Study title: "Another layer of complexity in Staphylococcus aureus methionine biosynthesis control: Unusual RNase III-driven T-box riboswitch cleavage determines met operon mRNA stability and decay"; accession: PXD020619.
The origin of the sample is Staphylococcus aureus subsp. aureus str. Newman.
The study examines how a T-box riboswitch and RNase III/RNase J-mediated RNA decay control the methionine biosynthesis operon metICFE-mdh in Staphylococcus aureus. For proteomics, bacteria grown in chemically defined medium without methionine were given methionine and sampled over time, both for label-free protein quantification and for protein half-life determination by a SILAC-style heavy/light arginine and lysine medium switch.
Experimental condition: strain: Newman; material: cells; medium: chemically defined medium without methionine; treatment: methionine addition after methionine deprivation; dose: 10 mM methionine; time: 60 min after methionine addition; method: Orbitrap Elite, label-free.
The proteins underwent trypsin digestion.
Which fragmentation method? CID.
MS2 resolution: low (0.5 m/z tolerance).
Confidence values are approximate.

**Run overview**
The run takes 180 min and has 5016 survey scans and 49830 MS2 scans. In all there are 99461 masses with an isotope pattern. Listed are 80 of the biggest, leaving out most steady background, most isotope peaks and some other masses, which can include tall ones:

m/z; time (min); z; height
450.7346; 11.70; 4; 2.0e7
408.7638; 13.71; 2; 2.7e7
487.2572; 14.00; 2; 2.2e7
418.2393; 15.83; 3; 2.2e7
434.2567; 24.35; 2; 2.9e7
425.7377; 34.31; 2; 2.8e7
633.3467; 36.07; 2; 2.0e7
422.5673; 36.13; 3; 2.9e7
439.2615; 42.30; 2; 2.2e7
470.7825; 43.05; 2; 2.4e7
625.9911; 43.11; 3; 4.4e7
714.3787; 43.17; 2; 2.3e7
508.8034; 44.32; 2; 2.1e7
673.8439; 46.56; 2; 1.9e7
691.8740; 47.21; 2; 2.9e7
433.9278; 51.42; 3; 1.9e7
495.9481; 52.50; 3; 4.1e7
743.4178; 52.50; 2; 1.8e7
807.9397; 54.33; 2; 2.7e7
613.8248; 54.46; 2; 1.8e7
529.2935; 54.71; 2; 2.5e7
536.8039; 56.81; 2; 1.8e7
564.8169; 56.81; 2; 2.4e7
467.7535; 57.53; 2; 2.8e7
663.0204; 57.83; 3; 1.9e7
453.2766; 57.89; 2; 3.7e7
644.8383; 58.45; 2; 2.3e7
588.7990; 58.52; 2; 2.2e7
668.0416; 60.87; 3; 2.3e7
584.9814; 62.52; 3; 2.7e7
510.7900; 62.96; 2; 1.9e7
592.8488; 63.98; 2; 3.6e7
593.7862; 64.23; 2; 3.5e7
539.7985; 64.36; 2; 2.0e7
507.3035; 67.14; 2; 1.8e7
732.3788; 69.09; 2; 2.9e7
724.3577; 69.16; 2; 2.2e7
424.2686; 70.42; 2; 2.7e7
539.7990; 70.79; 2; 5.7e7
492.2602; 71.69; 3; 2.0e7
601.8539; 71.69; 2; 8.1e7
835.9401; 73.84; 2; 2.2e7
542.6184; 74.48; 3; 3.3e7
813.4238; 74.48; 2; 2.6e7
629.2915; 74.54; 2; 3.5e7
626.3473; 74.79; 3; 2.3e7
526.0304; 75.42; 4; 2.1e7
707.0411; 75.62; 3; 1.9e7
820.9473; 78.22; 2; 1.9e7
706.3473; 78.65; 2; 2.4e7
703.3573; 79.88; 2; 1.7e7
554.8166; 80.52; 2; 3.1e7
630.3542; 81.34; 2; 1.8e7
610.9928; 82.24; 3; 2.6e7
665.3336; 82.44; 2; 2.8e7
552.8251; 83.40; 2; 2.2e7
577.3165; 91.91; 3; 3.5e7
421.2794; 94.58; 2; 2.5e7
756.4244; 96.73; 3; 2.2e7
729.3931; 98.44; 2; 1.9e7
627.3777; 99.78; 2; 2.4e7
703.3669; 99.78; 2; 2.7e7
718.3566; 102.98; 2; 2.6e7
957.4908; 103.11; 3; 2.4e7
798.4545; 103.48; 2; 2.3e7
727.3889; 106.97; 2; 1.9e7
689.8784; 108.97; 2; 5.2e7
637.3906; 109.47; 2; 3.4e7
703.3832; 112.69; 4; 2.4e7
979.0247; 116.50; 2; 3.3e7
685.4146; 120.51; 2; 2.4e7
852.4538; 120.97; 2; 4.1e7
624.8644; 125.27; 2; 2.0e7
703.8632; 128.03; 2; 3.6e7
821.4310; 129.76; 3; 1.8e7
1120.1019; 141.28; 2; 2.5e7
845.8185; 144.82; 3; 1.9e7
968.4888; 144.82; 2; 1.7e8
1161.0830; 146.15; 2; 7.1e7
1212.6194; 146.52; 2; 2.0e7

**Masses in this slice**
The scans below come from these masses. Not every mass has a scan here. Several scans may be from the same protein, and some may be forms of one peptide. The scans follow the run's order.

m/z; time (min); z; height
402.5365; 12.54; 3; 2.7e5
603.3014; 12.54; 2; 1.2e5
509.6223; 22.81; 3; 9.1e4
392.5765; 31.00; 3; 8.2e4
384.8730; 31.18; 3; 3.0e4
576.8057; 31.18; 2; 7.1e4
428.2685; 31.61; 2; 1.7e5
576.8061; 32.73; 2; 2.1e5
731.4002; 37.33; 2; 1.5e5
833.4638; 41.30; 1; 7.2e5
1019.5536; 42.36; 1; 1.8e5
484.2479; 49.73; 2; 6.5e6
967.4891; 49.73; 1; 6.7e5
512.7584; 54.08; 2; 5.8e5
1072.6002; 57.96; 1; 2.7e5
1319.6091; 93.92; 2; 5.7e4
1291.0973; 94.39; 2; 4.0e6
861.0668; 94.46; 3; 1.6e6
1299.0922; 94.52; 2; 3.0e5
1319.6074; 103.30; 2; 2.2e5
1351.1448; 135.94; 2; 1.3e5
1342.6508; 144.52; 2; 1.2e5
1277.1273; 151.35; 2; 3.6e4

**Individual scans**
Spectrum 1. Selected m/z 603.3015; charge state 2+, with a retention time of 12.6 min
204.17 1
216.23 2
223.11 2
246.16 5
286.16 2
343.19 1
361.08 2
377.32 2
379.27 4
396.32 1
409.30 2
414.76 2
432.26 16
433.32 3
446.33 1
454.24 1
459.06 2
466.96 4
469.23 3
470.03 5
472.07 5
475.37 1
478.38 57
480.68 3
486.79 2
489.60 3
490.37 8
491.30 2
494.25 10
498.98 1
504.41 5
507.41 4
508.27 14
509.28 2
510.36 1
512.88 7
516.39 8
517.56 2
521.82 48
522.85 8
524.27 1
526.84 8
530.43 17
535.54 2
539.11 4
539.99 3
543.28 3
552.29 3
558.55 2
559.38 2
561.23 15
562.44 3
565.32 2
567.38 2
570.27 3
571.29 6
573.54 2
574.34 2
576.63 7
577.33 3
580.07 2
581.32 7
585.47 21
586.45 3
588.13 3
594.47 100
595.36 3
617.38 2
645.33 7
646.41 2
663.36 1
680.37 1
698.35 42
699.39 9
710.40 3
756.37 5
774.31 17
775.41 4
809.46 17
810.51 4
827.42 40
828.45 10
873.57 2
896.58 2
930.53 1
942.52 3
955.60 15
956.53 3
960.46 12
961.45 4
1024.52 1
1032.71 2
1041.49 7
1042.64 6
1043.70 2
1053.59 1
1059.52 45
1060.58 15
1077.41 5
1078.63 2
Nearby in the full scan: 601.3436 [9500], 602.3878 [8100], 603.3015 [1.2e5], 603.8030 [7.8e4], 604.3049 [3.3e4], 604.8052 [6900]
Assignment: YSKEHEWVK
Certainty: very strong
Protein: Glycine cleavage system H protein (gcvH, A6QFB6)
Ion assignments:
223.11 a2+
246.16 y2+
379.27 b3+
432.26 y3+
433.32 y3+ iso1
478.38 y7++
508.27 b4+
509.28 b4+ iso1
521.82 y8++
530.43 b8++
543.28 y4-H2O+
561.23 y4+
594.47 p-H2O++
645.33 b5+
646.41 b5+ iso1
698.35 y5+
699.39 y5+ iso1
756.37 b6-H2O+
774.31 b6+
775.41 b6+ iso1
809.46 y6-H2O+
810.51 y6-H2O+ iso1
827.42 y6+
828.45 y6+ iso1
942.52 b7-H2O+
955.60 y7+
956.53 y7+ iso1
960.46 b7+
961.45 b7+ iso1
1041.49 b8-H2O+
1059.52 b8+
1060.58 b8+ iso1

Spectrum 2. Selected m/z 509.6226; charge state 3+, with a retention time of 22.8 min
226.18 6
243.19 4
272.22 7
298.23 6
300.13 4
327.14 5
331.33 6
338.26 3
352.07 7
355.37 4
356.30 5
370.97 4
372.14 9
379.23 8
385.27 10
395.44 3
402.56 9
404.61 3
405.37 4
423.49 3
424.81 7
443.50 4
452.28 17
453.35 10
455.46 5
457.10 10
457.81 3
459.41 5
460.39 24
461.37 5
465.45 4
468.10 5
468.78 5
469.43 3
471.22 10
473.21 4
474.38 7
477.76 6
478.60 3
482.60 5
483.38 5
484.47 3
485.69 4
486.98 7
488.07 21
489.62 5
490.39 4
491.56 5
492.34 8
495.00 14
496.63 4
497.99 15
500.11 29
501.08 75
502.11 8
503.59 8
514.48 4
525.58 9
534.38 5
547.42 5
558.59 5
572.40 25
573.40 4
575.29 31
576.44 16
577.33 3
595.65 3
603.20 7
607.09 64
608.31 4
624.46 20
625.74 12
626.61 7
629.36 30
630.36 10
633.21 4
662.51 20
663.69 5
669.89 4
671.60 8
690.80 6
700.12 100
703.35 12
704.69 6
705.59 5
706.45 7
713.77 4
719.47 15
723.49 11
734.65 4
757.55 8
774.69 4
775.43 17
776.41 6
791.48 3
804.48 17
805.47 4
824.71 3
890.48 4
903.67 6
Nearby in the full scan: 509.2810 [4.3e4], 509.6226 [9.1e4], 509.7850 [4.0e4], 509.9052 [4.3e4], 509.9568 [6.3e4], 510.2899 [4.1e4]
Assignment: KGEPIVVTKDEGVR
Certainty: very strong
Protein: Probable acetyl-CoA acyltransferase (NWMN_0346, A0A0H3K675)
Ion assignments:
298.23 b3-NH3+
331.33 y3+
452.28 y8++
460.39 y4+
461.37 y4+ iso1
575.29 y5+
607.09 y11++
624.46 b6+
662.51 y12-H2O++
671.60 y12++
700.12 y13++
703.35 y6+
723.49 b7+
804.48 y7+
805.47 y7+ iso1

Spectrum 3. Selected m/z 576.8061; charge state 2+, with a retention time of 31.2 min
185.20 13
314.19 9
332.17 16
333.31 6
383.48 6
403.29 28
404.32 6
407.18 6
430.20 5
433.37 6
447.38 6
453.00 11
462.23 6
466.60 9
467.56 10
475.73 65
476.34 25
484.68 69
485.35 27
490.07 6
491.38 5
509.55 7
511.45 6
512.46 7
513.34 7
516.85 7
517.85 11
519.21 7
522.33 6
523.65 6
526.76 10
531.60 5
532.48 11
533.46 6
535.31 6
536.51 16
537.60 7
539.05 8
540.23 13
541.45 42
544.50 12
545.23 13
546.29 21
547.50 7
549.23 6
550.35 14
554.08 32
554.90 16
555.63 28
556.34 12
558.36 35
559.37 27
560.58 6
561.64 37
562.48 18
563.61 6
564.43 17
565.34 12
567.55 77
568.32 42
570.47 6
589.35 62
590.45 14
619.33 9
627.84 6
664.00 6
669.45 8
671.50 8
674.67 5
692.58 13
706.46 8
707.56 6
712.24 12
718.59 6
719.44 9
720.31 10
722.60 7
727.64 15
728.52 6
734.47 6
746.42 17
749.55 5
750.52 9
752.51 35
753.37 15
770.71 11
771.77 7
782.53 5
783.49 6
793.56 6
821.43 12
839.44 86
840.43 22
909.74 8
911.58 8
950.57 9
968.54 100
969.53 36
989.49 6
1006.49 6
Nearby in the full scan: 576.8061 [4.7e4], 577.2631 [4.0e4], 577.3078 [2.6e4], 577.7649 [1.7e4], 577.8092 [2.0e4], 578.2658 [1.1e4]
Assignment: AIESYWAK[Carbamidomethyl]K
Certainty: strong
Protein: 5-methyltetrahydropteroyltriglutamate--homocysteine methyltransferase (metE, A6QE38)
Ion assignments:
185.20 b2+
314.19 b3+
332.17 y2+
403.29 y3+
404.32 y3+ iso1
484.68 y7++
541.45 y8++
546.29 b5-H2O+
564.43 b5+
567.55 p-H2O++
589.35 y4+
590.45 y4+ iso1
734.47 y5-H2O+
750.52 b6+
752.51 y5+
753.37 y5+ iso1
821.43 b7+
839.44 y6+
840.43 y6+ iso1
968.54 y7+
969.53 y7+ iso1
989.49 b8-NH3+
1006.49 b8+

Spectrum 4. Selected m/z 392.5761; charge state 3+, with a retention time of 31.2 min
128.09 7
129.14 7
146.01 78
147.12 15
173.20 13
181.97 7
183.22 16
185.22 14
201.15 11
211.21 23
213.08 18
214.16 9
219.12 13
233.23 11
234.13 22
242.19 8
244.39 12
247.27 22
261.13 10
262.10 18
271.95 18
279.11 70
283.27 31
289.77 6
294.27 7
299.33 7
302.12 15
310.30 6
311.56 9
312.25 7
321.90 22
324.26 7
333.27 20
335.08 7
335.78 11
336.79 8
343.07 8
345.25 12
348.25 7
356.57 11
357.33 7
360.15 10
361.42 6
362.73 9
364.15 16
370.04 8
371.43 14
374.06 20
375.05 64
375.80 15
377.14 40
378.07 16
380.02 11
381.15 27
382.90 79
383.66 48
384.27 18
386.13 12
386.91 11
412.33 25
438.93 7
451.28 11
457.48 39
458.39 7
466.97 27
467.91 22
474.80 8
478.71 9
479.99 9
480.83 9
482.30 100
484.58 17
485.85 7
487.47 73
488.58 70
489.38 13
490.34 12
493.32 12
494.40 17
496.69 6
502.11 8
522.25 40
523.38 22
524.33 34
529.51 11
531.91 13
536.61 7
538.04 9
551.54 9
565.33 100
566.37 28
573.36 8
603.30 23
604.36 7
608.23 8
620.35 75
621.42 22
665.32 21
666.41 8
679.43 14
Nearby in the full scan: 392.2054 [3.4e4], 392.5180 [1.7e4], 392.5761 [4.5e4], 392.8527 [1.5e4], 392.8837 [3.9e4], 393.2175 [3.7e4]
Assignment: unknown

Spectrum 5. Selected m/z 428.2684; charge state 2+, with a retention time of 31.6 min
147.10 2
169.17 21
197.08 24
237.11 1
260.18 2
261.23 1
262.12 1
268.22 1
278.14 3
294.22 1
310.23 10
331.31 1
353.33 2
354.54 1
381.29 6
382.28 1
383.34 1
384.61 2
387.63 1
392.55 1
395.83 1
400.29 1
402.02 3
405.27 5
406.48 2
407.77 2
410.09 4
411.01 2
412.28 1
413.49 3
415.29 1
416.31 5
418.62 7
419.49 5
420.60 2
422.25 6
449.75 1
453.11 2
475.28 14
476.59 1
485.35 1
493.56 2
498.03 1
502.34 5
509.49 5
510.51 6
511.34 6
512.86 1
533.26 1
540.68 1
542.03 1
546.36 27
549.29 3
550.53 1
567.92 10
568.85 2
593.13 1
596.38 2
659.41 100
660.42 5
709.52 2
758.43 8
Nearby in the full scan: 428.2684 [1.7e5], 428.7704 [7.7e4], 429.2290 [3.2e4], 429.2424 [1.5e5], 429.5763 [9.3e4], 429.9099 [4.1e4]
Assignment: VPAIKEAK
Certainty: strong
Protein: Flavin reductase like domain-containing protein (CV021_16295, A0A7Z1MXD9)
Ion assignments:
169.17 a2+
197.08 b2+
381.29 b4+
382.28 b4+ iso1
475.28 y4+
509.49 b5+
659.41 y6+
660.42 y6+ iso1

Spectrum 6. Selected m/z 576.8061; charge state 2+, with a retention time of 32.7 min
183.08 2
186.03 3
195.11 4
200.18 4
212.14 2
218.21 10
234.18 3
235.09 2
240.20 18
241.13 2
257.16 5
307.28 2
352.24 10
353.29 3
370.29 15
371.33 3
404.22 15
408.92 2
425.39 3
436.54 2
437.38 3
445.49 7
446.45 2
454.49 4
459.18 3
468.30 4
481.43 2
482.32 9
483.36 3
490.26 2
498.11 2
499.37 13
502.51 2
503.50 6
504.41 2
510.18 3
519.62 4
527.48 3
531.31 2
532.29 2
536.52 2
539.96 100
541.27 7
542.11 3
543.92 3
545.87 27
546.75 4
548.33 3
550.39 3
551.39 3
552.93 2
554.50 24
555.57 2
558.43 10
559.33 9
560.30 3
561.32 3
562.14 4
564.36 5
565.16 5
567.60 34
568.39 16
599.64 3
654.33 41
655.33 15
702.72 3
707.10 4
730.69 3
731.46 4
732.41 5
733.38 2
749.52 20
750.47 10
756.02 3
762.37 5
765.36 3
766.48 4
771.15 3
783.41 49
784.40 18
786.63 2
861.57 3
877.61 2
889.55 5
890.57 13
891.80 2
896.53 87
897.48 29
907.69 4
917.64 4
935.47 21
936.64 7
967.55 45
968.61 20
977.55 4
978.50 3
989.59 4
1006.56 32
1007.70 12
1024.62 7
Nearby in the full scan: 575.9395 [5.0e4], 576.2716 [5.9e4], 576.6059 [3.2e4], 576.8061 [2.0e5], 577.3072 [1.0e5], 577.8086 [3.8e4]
Assignment: [Carbamidomethyl]-KAIESYWAK
Certainty: moderate
Lower-ranked matches: K[Carbamidomethyl]AIESYWAK, very weak
Protein: 5-methyltetrahydropteroyltriglutamate--homocysteine methyltransferase (metE, A6QE38)
Ion assignments (best match):
200.18 y2-H2O+
218.21 y2+
240.20 b2-NH3+
257.16 b2+
352.24 b3-H2O+
370.29 b3+
371.33 b3+ iso1
404.22 y3+
481.43 b4-H2O+
482.32 b4-NH3+
483.36 b4-NH3+ iso1
499.37 b4+
558.43 a5+
567.60 p-H2O++
654.33 y5+
655.33 y5+ iso1
731.46 b6-H2O+
732.41 b6-NH3+
733.38 b6-NH3+ iso1
749.52 b6+
750.47 b6+ iso1
783.41 y6+
784.40 y6+ iso1
896.53 y7+
897.48 y7+ iso1
935.47 b7+
936.64 b7+ iso1
967.55 y8+
968.61 y8+ iso1
989.59 b8-NH3+
1006.56 b8+
1007.70 b8+ iso1

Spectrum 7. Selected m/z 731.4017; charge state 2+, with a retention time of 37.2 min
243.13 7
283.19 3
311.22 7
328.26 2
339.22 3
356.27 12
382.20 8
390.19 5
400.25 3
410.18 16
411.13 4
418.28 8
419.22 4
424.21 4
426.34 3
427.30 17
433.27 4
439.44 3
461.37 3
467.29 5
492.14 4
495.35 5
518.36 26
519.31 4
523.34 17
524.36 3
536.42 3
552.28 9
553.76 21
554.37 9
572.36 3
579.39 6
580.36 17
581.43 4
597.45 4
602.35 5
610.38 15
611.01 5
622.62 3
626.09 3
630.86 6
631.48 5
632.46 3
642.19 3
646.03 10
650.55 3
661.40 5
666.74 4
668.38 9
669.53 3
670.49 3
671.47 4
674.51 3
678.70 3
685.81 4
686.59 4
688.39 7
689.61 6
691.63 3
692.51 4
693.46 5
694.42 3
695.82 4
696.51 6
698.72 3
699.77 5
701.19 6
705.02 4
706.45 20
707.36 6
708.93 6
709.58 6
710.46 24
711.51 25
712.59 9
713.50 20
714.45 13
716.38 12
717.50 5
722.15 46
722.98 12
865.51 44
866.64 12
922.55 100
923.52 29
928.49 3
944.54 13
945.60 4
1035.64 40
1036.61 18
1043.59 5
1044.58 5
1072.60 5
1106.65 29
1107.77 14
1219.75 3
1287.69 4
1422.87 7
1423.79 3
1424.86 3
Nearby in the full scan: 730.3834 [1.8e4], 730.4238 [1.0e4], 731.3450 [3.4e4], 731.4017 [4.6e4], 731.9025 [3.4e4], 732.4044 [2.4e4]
Assignment: [Carbamidomethyl]-GGAIALGHPIGASGAR
Certainty: moderate
Protein: Probable acetyl-CoA acyltransferase (NWMN_0346, A0A0H3K675), if the peptide is right
Ion assignments:
243.13 b3+
328.26 a4+
356.27 b4+
390.19 y4+
427.30 b5+
433.27 y9++
461.37 y5+
518.36 y6+
519.31 y6+ iso1
523.34 b6-NH3+
524.36 b6-NH3+ iso1
553.76 y12++
579.39 b7-H2O+
580.36 b13++ or b7-NH3+
597.45 b7+
610.38 y13++
631.48 y7+
646.03 y14++
706.45 a8+
710.46 y8-H2O+
711.51 y8-NH3+
712.59 y8-NH3+ iso1
716.38 b8-H2O+
717.50 b8-H2O+ iso1
722.15 p-H2O++
865.51 y9+
866.64 y9+ iso1
922.55 y10+
923.52 y10+ iso1
944.54 b10+
945.60 b10+ iso1
1035.64 y11+
1036.61 y11+ iso1
1072.60 b12+
1106.65 y12+
1107.77 y12+ iso1
1219.75 y13+
1287.69 b15+

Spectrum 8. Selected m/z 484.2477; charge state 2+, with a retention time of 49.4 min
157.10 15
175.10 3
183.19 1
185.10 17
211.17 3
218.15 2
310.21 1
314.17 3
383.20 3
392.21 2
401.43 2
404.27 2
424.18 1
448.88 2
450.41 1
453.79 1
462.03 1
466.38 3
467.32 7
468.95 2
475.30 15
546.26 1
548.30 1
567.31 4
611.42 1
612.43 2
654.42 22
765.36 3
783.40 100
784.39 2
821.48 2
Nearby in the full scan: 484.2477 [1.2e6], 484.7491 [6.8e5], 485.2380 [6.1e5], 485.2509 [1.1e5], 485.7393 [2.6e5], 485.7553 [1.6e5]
Relative to scan 3, the neutral mass is about 185.12 Da lighter. Recurring here: that scan's b2+, b3+ and b7+. Shifted by that mass: scan 3's y3+ to 218.15 (y2+ here), y4+ to 404.27 (y3+ here), y5+ to 567.31 (y4+ here), y6+ to 654.42 (y5+ here), y7+ to 783.40 (y6+ here).
Assignment: AIESYWAK
Certainty: very strong
Protein: 5-methyltetrahydropteroyltriglutamate--homocysteine methyltransferase (metE, A6QE38)
Ion assignments:
157.10 a2+
185.10 b2+
218.15 y2+
314.17 b3+
383.20 b4-H2O+
404.27 y3+
448.88 y7++
475.30 p-H2O++
546.26 b5-H2O+
567.31 y4+
654.42 y5+
765.36 y6-H2O+
783.40 y6+
784.39 y6+ iso1
821.48 b7+

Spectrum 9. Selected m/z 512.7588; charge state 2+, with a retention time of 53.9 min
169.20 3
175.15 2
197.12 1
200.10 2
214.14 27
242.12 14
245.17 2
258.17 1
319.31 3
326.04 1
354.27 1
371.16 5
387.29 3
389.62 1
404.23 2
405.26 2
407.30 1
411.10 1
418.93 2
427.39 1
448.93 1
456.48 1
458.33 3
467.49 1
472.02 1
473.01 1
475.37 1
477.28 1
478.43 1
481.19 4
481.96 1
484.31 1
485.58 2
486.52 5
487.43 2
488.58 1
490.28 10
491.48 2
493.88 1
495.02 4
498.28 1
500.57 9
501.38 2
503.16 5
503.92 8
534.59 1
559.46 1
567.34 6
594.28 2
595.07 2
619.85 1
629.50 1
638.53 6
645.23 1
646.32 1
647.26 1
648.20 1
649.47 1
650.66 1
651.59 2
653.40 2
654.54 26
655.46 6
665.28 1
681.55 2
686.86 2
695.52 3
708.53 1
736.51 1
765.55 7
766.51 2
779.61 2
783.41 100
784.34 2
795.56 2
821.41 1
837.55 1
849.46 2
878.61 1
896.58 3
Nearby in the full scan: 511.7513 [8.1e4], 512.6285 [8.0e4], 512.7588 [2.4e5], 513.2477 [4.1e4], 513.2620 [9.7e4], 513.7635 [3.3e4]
Compared with scan 8, this peptide measures about 57.02 Da heavier. Shared peaks include scan 8's y3+, y4+, y5+ and y6+. Shifted by that mass: that scan's b2+ to 242.12, b3+ to 371.16.
Assignment: [Carbamidomethyl]-AIESYWAK
Certainty: moderate
Protein: 5-methyltetrahydropteroyltriglutamate--homocysteine methyltransferase (metE, A6QE38), if the peptide is right
Ion assignments:
214.14 a2+
242.12 b2+
371.16 b3+
387.29 y3-NH3+
404.23 y3+
458.33 b4+
503.92 p-H2O++
567.34 y4+
654.54 y5+
655.46 y5+ iso1
783.41 y6+
784.34 y6+ iso1
896.58 y7+

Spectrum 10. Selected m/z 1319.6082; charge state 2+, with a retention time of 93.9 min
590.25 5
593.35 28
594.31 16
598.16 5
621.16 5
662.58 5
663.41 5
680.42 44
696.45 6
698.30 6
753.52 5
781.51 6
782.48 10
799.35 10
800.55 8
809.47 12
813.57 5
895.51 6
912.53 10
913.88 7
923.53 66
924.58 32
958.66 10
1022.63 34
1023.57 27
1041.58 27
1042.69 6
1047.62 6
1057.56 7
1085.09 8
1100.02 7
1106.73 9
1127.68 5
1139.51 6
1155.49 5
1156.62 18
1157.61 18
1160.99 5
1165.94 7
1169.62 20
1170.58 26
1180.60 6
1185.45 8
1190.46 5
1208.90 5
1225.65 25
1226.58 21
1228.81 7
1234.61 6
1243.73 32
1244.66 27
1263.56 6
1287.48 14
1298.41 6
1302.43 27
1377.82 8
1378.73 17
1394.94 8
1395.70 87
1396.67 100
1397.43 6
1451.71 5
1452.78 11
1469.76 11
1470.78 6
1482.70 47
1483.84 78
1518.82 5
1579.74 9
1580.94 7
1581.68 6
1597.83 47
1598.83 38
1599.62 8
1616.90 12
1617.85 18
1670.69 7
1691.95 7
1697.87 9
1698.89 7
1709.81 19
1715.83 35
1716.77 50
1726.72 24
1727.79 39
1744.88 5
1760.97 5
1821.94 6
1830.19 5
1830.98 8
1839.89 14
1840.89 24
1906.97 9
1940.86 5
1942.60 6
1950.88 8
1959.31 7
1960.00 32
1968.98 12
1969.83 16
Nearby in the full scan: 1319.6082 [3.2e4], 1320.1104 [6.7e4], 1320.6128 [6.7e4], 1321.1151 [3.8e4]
Assignment: VVEVNEELEDSPEFVNESPYE[Carbamidomethyl]K
Certainty: weak
Lower-ranked matches: VVEVNEELEDSPEFVNESPYEK[Carbamidomethyl], very weak
Protein: Glycine cleavage system H protein (gcvH, A6QFB6), if the peptide is right
Ion assignments (best match):
593.35 y4+
680.42 y5+
698.30 y11++
781.51 b7-H2O+
782.48 b7-NH3+
799.35 b7+
809.47 y6+
895.51 b8-NH3+
912.53 b8+
923.53 y7+
924.58 y7+ iso1
1022.63 y8+
1041.58 b9+
1042.69 b9+ iso1
1106.73 y18++
1139.51 b10-NH3+
1156.62 b10+
1169.62 y9+
1225.65 b11-H2O+
1243.73 b11+
1244.66 b11+ iso1
1377.82 y11-H2O+
1378.73 y11-NH3+
1395.70 y11+
1451.71 b13-H2O+
1452.78 b13-NH3+
1469.76 b13+
1470.78 b13+ iso1
1482.70 y12+
1579.74 y13-H2O+
1580.94 y13-H2O+ iso1
1597.83 y13+
1598.83 y13+ iso1
1616.90 b14+
1697.87 b15-H2O+
1709.81 y14-NH3+
1715.83 b15+
1726.72 y14+
1821.94 y15-H2O+
1839.89 y15+
1940.86 b17-H2O+
1950.88 y16-H2O+
1968.98 y16+
1969.83 y16+ iso1

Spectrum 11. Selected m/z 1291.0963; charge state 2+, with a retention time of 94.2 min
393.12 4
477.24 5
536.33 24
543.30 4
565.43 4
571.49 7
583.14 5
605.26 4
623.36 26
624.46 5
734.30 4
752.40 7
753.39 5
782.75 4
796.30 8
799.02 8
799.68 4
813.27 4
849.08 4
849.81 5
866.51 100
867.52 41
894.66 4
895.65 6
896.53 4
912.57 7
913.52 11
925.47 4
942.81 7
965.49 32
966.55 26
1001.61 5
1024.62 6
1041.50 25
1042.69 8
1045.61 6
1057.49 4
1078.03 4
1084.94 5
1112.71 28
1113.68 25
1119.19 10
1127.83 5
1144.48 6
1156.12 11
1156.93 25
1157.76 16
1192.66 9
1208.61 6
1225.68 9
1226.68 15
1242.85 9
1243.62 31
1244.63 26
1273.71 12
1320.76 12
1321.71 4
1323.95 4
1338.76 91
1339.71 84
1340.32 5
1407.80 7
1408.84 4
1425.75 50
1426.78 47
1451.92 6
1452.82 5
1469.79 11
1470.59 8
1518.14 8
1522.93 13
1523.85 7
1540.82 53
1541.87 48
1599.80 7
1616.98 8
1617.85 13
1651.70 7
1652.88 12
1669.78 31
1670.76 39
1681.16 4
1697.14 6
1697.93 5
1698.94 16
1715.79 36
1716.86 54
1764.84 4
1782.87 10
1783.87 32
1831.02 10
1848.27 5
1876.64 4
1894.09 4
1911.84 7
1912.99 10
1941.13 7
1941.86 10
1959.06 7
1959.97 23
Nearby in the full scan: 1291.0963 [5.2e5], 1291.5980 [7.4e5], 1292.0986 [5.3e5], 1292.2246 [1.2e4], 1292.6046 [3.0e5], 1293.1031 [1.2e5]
Assignment: VVEVNEELEDSPEFVNESPYEK
Certainty: very strong
Protein: Glycine cleavage system H protein (gcvH, A6QFB6)
Ion assignments:
536.33 y4+
605.26 y5-H2O+
623.36 y5+
624.46 y5+ iso1
734.30 y6-H2O+
752.40 y6+
866.51 y7+
867.52 y7+ iso1
894.66 b8-H2O+
895.65 b8-NH3+
896.53 b8-NH3+ iso1
912.57 b8+
965.49 y8+
1024.62 b9-NH3+
1041.50 b9+
1042.69 b9+ iso1
1078.03 y18++
1112.71 y9+
1113.68 y9+ iso1
1225.68 b11-H2O+
1226.68 b11-NH3+
1243.62 b11+
1244.63 b11+ iso1
1320.76 y11-H2O+
1338.76 y11+
1339.71 y11+ iso1
1407.80 y12-H2O+
1408.84 y12-H2O+ iso1
1425.75 y12+
1426.78 y12+ iso1
1469.79 b13+
1540.82 y13+
1541.87 y13+ iso1
1599.80 b14-NH3+
1616.98 b14+
1651.70 y14-H2O+
1652.88 y14-NH3+
1669.78 y14+
1670.76 y14+ iso1
1698.94 b15-NH3+
1715.79 b15+
1764.84 y15-H2O+
1782.87 y15+
1911.84 y16+
1941.86 b17-NH3+
1959.06 b17+

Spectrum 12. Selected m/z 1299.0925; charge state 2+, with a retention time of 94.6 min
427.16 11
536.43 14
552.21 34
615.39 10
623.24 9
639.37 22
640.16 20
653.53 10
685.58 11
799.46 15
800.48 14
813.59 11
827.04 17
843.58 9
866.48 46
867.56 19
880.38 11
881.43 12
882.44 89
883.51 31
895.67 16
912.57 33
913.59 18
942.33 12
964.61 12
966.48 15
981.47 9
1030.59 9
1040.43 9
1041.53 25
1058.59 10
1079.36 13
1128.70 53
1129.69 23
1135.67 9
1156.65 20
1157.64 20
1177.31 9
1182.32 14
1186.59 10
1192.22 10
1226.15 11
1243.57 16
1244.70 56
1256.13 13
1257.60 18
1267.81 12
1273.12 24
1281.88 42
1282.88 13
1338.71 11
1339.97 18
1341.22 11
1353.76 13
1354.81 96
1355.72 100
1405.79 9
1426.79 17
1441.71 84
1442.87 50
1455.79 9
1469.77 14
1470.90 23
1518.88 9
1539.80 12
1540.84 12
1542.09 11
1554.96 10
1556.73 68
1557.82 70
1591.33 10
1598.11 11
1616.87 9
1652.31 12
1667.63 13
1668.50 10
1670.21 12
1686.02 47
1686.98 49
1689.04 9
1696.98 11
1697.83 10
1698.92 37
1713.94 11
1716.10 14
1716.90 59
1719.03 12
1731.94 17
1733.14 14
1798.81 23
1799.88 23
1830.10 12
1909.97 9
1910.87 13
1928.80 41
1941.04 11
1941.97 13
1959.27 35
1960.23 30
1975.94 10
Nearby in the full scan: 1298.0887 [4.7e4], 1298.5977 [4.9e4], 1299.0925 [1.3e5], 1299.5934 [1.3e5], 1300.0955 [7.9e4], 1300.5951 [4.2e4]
Against scan 11, this peptide measures about 15.99 Da heavier. The peaks in common include that scan's b8+, b9+, b11+, b13+ and b14+. Shifted by that mass: that scan's y4+ to 552.21, y5+ to 639.37, y7+ to 882.44, y8+ to 981.47, y9+ to 1128.70.
Assignment: VVEVNEELEDSPEFVNESP[Oxidation]YEK
Certainty: moderate
Protein: Glycine cleavage system H protein (gcvH, A6QFB6), if the peptide is right
Ion assignments:
427.16 b4+
552.21 y4+
639.37 y5+
653.53 b6-NH3+
799.46 b7+
843.58 y14++
882.44 y7+
883.51 y7+ iso1
912.57 b8+
913.59 b8+ iso1
964.61 y16++ or y8-NH3+
981.47 y8+
1041.53 b9+
1128.70 y9+
1129.69 y9+ iso1
1135.67 y19++
1156.65 b10+
1243.57 b11+
1257.60 y10+
1354.81 y11+
1355.72 y11+ iso1
1441.71 y12+
1442.87 y12+ iso1
1469.77 b13+
1556.73 y13+
1557.82 y13+ iso1
1616.87 b14+
1686.02 y14+
1686.98 y14+ iso1
1798.81 y15+
1799.88 y15+ iso1
1830.10 b16+
1910.87 y16-NH3+
1941.04 b17-H2O+

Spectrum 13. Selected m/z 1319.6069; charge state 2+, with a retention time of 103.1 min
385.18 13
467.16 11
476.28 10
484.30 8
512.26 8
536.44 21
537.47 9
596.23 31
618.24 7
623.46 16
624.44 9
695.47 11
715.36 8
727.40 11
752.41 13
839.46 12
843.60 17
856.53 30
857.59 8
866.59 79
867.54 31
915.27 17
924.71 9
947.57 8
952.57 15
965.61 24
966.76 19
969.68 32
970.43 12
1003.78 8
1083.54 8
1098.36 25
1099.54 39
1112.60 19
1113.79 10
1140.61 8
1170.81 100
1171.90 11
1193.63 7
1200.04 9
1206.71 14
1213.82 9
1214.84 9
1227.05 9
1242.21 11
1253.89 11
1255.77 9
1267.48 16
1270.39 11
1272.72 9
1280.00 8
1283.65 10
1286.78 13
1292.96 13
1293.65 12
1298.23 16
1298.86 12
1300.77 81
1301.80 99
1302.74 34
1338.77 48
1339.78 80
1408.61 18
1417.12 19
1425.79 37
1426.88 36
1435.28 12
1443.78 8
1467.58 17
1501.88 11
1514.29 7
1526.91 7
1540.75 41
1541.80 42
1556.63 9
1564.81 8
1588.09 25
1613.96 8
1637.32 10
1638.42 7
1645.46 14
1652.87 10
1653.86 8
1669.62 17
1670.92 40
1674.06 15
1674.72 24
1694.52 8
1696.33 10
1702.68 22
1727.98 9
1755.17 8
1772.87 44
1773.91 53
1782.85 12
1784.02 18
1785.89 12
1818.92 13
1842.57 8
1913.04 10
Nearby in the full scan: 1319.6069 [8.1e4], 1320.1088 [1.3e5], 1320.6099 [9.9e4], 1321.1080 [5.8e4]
Against scan 11, the neutral mass is about 57.02 Da heavier. Recurring here: that scan's y6+, y7+, y8+, y9+, y11+, y12+, y13+ and y15+. Moved by the same mass: that scan's b8+ to 969.68, b11+ to 1300.77, b13+ to 1526.91, b15+ to 1772.87.
Assignment: [Carbamidomethyl]-VVEVNEELEDSPEFVNESPYEK
Certainty: moderate
Protein: Glycine cleavage system H protein (gcvH, A6QFB6), if the peptide is right
Ion assignments:
484.30 b4+
536.44 y4+
537.47 y4+ iso1
623.46 y5+
727.40 b6+
752.41 y6+
839.46 b7-NH3+
856.53 b7+
857.59 b7+ iso1
866.59 y7+
867.54 y7+ iso1
947.57 y8-H2O+ or y16-H2O++
952.57 b8-NH3+
965.61 y8+
966.76 y8+ iso1
969.68 b8+
1112.60 y9+
1113.79 y9+ iso1
1213.82 b10+
1272.72 a11+
1283.65 b11-NH3+
1300.77 b11+
1338.77 y11+
1425.79 y12+
1426.88 y12+ iso1
1526.91 b13+
1540.75 y13+
1541.80 y13+ iso1
1652.87 y14-NH3+
1653.86 y14-NH3+ iso1
1772.87 b15+
1773.91 b15+ iso1
1782.85 y15+

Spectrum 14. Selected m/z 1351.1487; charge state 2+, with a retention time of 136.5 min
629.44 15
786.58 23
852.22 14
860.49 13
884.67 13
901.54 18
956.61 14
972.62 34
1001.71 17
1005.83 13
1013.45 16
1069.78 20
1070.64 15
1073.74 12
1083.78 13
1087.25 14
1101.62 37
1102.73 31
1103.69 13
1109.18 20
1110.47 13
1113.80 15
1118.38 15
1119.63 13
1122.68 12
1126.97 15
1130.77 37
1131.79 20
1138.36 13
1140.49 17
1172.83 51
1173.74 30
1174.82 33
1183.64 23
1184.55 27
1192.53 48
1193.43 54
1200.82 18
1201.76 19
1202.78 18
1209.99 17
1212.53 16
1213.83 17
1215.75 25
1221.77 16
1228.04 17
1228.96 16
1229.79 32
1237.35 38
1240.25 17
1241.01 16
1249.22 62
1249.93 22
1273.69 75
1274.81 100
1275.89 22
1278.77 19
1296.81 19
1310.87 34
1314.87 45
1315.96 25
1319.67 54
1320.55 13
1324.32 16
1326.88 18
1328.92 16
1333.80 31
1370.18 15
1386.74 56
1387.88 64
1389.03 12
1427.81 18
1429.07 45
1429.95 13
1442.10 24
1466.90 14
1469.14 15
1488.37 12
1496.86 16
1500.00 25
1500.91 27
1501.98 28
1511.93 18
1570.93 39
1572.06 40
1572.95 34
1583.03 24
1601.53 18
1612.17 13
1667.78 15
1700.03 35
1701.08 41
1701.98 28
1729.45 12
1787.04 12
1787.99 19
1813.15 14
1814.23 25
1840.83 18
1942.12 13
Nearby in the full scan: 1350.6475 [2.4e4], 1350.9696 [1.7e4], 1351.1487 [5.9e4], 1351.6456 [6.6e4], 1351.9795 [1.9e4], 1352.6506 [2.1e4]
Assignment: VEISDESQIEALLTAEKYSEM[Oxidation]IGE as its M+1 isotope
Certainty: weak
Lower-ranked matches: VEISDESQLEALLTAEKYSEM[Oxidation]IGE as its M+1 isotope, weak
Protein: Glycine cleavage system H protein (gcvH, A6QFB6)
Ion assignments (best match):
860.49 a8+
972.62 y8+
1001.71 b9+
1101.62 y9+
1102.73 y9+ iso1
1113.80 b10-NH3+
1130.77 b10+
1131.79 b10+ iso1
1172.83 y10+
1183.64 b11-H2O+
1192.53 b21++
1201.76 b11+
1202.78 b11+ iso1
1273.69 y11+
1296.81 b12-H2O+
1314.87 b12+
1315.96 b12+ iso1
1386.74 y12+
1427.81 b13+
1500.00 y13+
1511.93 b14-NH3+
1570.93 y14+
1572.06 y14+ iso1
1583.03 b15-NH3+
1700.03 y15+
1813.15 y16+

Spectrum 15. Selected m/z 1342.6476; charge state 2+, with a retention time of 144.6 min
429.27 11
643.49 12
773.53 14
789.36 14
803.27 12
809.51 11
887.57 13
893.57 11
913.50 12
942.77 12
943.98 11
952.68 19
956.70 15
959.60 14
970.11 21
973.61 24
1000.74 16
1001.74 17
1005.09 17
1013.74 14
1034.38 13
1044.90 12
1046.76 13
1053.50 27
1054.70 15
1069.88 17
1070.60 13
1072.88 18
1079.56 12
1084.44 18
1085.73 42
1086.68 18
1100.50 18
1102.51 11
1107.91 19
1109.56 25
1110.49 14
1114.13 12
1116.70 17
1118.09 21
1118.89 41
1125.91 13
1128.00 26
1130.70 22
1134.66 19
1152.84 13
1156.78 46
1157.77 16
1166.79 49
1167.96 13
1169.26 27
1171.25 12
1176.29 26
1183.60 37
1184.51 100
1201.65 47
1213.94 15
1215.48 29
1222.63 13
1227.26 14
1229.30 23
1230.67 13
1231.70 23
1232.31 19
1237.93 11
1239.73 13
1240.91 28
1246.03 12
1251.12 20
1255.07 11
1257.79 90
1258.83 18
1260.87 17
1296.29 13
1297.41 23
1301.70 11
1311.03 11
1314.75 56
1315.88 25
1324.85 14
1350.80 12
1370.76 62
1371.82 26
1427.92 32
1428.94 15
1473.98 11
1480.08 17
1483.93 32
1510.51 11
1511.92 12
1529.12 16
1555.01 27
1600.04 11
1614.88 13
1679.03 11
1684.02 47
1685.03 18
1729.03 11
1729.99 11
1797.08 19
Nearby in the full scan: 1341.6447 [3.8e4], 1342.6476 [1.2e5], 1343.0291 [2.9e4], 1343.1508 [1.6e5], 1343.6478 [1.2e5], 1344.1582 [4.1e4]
Assignment: VEISDESQIEALLTAEKYSEMIGE
Certainty: weak
Lower-ranked matches: VEISDESQLEALLTAEKYSEMIGE, weak
Protein: Glycine cleavage system H protein (gcvH, A6QFB6)
Ion assignments (best match):
429.27 b4+
956.70 y8+
973.61 a9+
1001.74 b9+
1085.73 y9+
1086.68 y9+ iso1
1118.89 b20++
1130.70 b10+
1156.78 y10+
1157.77 y10+ iso1
1183.60 b11-H2O+
1184.51 b21++ or b11-NH3+
1201.65 b11+
1239.73 y11-H2O+
1257.79 y11+
1258.83 y11+ iso1
1314.75 b12+
1315.88 b12+ iso1
1370.76 y12+
1371.82 y12+ iso1
1427.92 b13+
1428.94 b13+ iso1
1483.93 y13+
1511.92 b14-NH3+
1529.12 b14+
1555.01 y14+
1600.04 b15+
1684.02 y15+
1685.03 y15+ iso1
1729.03 b16+
1729.99 b16+ iso1
1797.08 y16+

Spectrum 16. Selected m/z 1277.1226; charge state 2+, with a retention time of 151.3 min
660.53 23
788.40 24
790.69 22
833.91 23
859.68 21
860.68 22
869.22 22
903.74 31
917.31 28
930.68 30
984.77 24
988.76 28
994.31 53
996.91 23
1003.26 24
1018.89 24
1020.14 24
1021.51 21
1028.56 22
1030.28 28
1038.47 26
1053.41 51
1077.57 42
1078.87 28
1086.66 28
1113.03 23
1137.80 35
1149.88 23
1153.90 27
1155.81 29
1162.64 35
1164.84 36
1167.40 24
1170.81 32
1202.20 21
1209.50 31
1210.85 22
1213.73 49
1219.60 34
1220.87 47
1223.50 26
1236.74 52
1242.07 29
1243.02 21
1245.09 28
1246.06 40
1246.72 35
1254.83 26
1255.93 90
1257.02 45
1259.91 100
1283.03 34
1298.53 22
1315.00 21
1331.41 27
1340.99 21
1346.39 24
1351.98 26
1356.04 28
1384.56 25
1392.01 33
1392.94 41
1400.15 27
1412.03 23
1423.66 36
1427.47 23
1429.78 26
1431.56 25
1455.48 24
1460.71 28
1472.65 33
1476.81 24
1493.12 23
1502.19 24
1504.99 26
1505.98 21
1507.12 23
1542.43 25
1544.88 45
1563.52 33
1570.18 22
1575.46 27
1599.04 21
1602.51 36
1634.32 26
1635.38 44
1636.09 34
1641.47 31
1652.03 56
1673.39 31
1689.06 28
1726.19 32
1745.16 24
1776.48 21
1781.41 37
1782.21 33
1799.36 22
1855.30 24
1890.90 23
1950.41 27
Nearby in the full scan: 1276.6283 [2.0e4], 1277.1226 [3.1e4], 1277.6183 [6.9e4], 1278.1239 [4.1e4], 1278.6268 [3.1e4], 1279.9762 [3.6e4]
Assignment: ELSDIDVFELN[Deamidated]EAFAAQSLAVDR
Certainty: weak
Lower-ranked matches: QSIADNATTKQNQNYTDSSPNKK, very weak
Protein: Probable acetyl-CoA acyltransferase (NWMN_0346, A0A0H3K675), if the peptide is right
Ion assignments (best match):
660.53 y6+
788.40 y7+
859.68 y8+
930.68 y9+
1077.57 y10+
1392.94 y13+
1476.81 b13+

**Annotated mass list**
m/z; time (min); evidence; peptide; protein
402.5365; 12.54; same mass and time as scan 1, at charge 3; YSKEHEWVK; gcvH
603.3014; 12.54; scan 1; YSKEHEWVK; gcvH
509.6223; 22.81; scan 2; KGEPIVVTKDEGVR; Probable acetyl-CoA acyltransferase (A0A0H3K675)
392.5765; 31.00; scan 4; not assigned; -
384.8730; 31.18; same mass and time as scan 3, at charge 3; AIESYWAK[Carbamidomethyl]K; metE
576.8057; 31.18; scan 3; AIESYWAK[Carbamidomethyl]K; metE
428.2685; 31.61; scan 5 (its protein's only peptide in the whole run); VPAIKEAK; Flavin reductase like domain-containing protein (A0A7Z1MXD9) (rests on one peptide)
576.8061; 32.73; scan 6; [Carbamidomethyl]-KAIESYWAK (site uncertain); metE
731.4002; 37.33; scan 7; [Carbamidomethyl]-GGAIALGHPIGASGAR (uncertain); Probable acetyl-CoA acyltransferase (A0A0H3K675), if the peptide is right
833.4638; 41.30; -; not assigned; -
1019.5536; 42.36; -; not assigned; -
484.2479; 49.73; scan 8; AIESYWAK; metE
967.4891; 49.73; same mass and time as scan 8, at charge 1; AIESYWAK; metE
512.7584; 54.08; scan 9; [Carbamidomethyl]-AIESYWAK (uncertain); metE, if the peptide is right
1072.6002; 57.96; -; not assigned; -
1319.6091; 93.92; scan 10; VVEVNEELEDSPEFVNESPYE[Carbamidomethyl]K (uncertain); gcvH, if the peptide is right
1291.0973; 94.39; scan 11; VVEVNEELEDSPEFVNESPYEK; gcvH
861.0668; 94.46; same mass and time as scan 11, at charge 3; VVEVNEELEDSPEFVNESPYEK; gcvH
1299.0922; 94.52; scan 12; VVEVNEELEDSPEFVNESP[Oxidation]YEK (uncertain); gcvH, if the peptide is right
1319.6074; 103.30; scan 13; [Carbamidomethyl]-VVEVNEELEDSPEFVNESPYEK (uncertain); gcvH, if the peptide is right
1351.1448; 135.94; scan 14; VEISDESQIEALLTAEKYSEM[Oxidation]IGE as its M+1 isotope (I or L uncertain); gcvH
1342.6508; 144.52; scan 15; VEISDESQIEALLTAEKYSEMIGE (I or L uncertain); gcvH
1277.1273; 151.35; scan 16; ELSDIDVFELN[Deamidated]EAFAAQSLAVDR (only a guess); Probable acetyl-CoA acyltransferase (A0A0H3K675), if the peptide is right

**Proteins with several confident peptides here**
- Scans 1, 11, 14 and 15: 3 peptides of Glycine cleavage system H protein (gcvH, A6QFB6). These scans cover residues 9-17, 76-97 and 103-126 of its 126 residues. Scans 10, 12 and 13 may belong here too.
- Scans 3, 6 and 8: 3 peptides of 5-methyltetrahydropteroyltriglutamate--homocysteine methyltransferase (metE, A6QE38). These scans cover residues 22-31 of its 742 residues. Scan 9 may belong here too.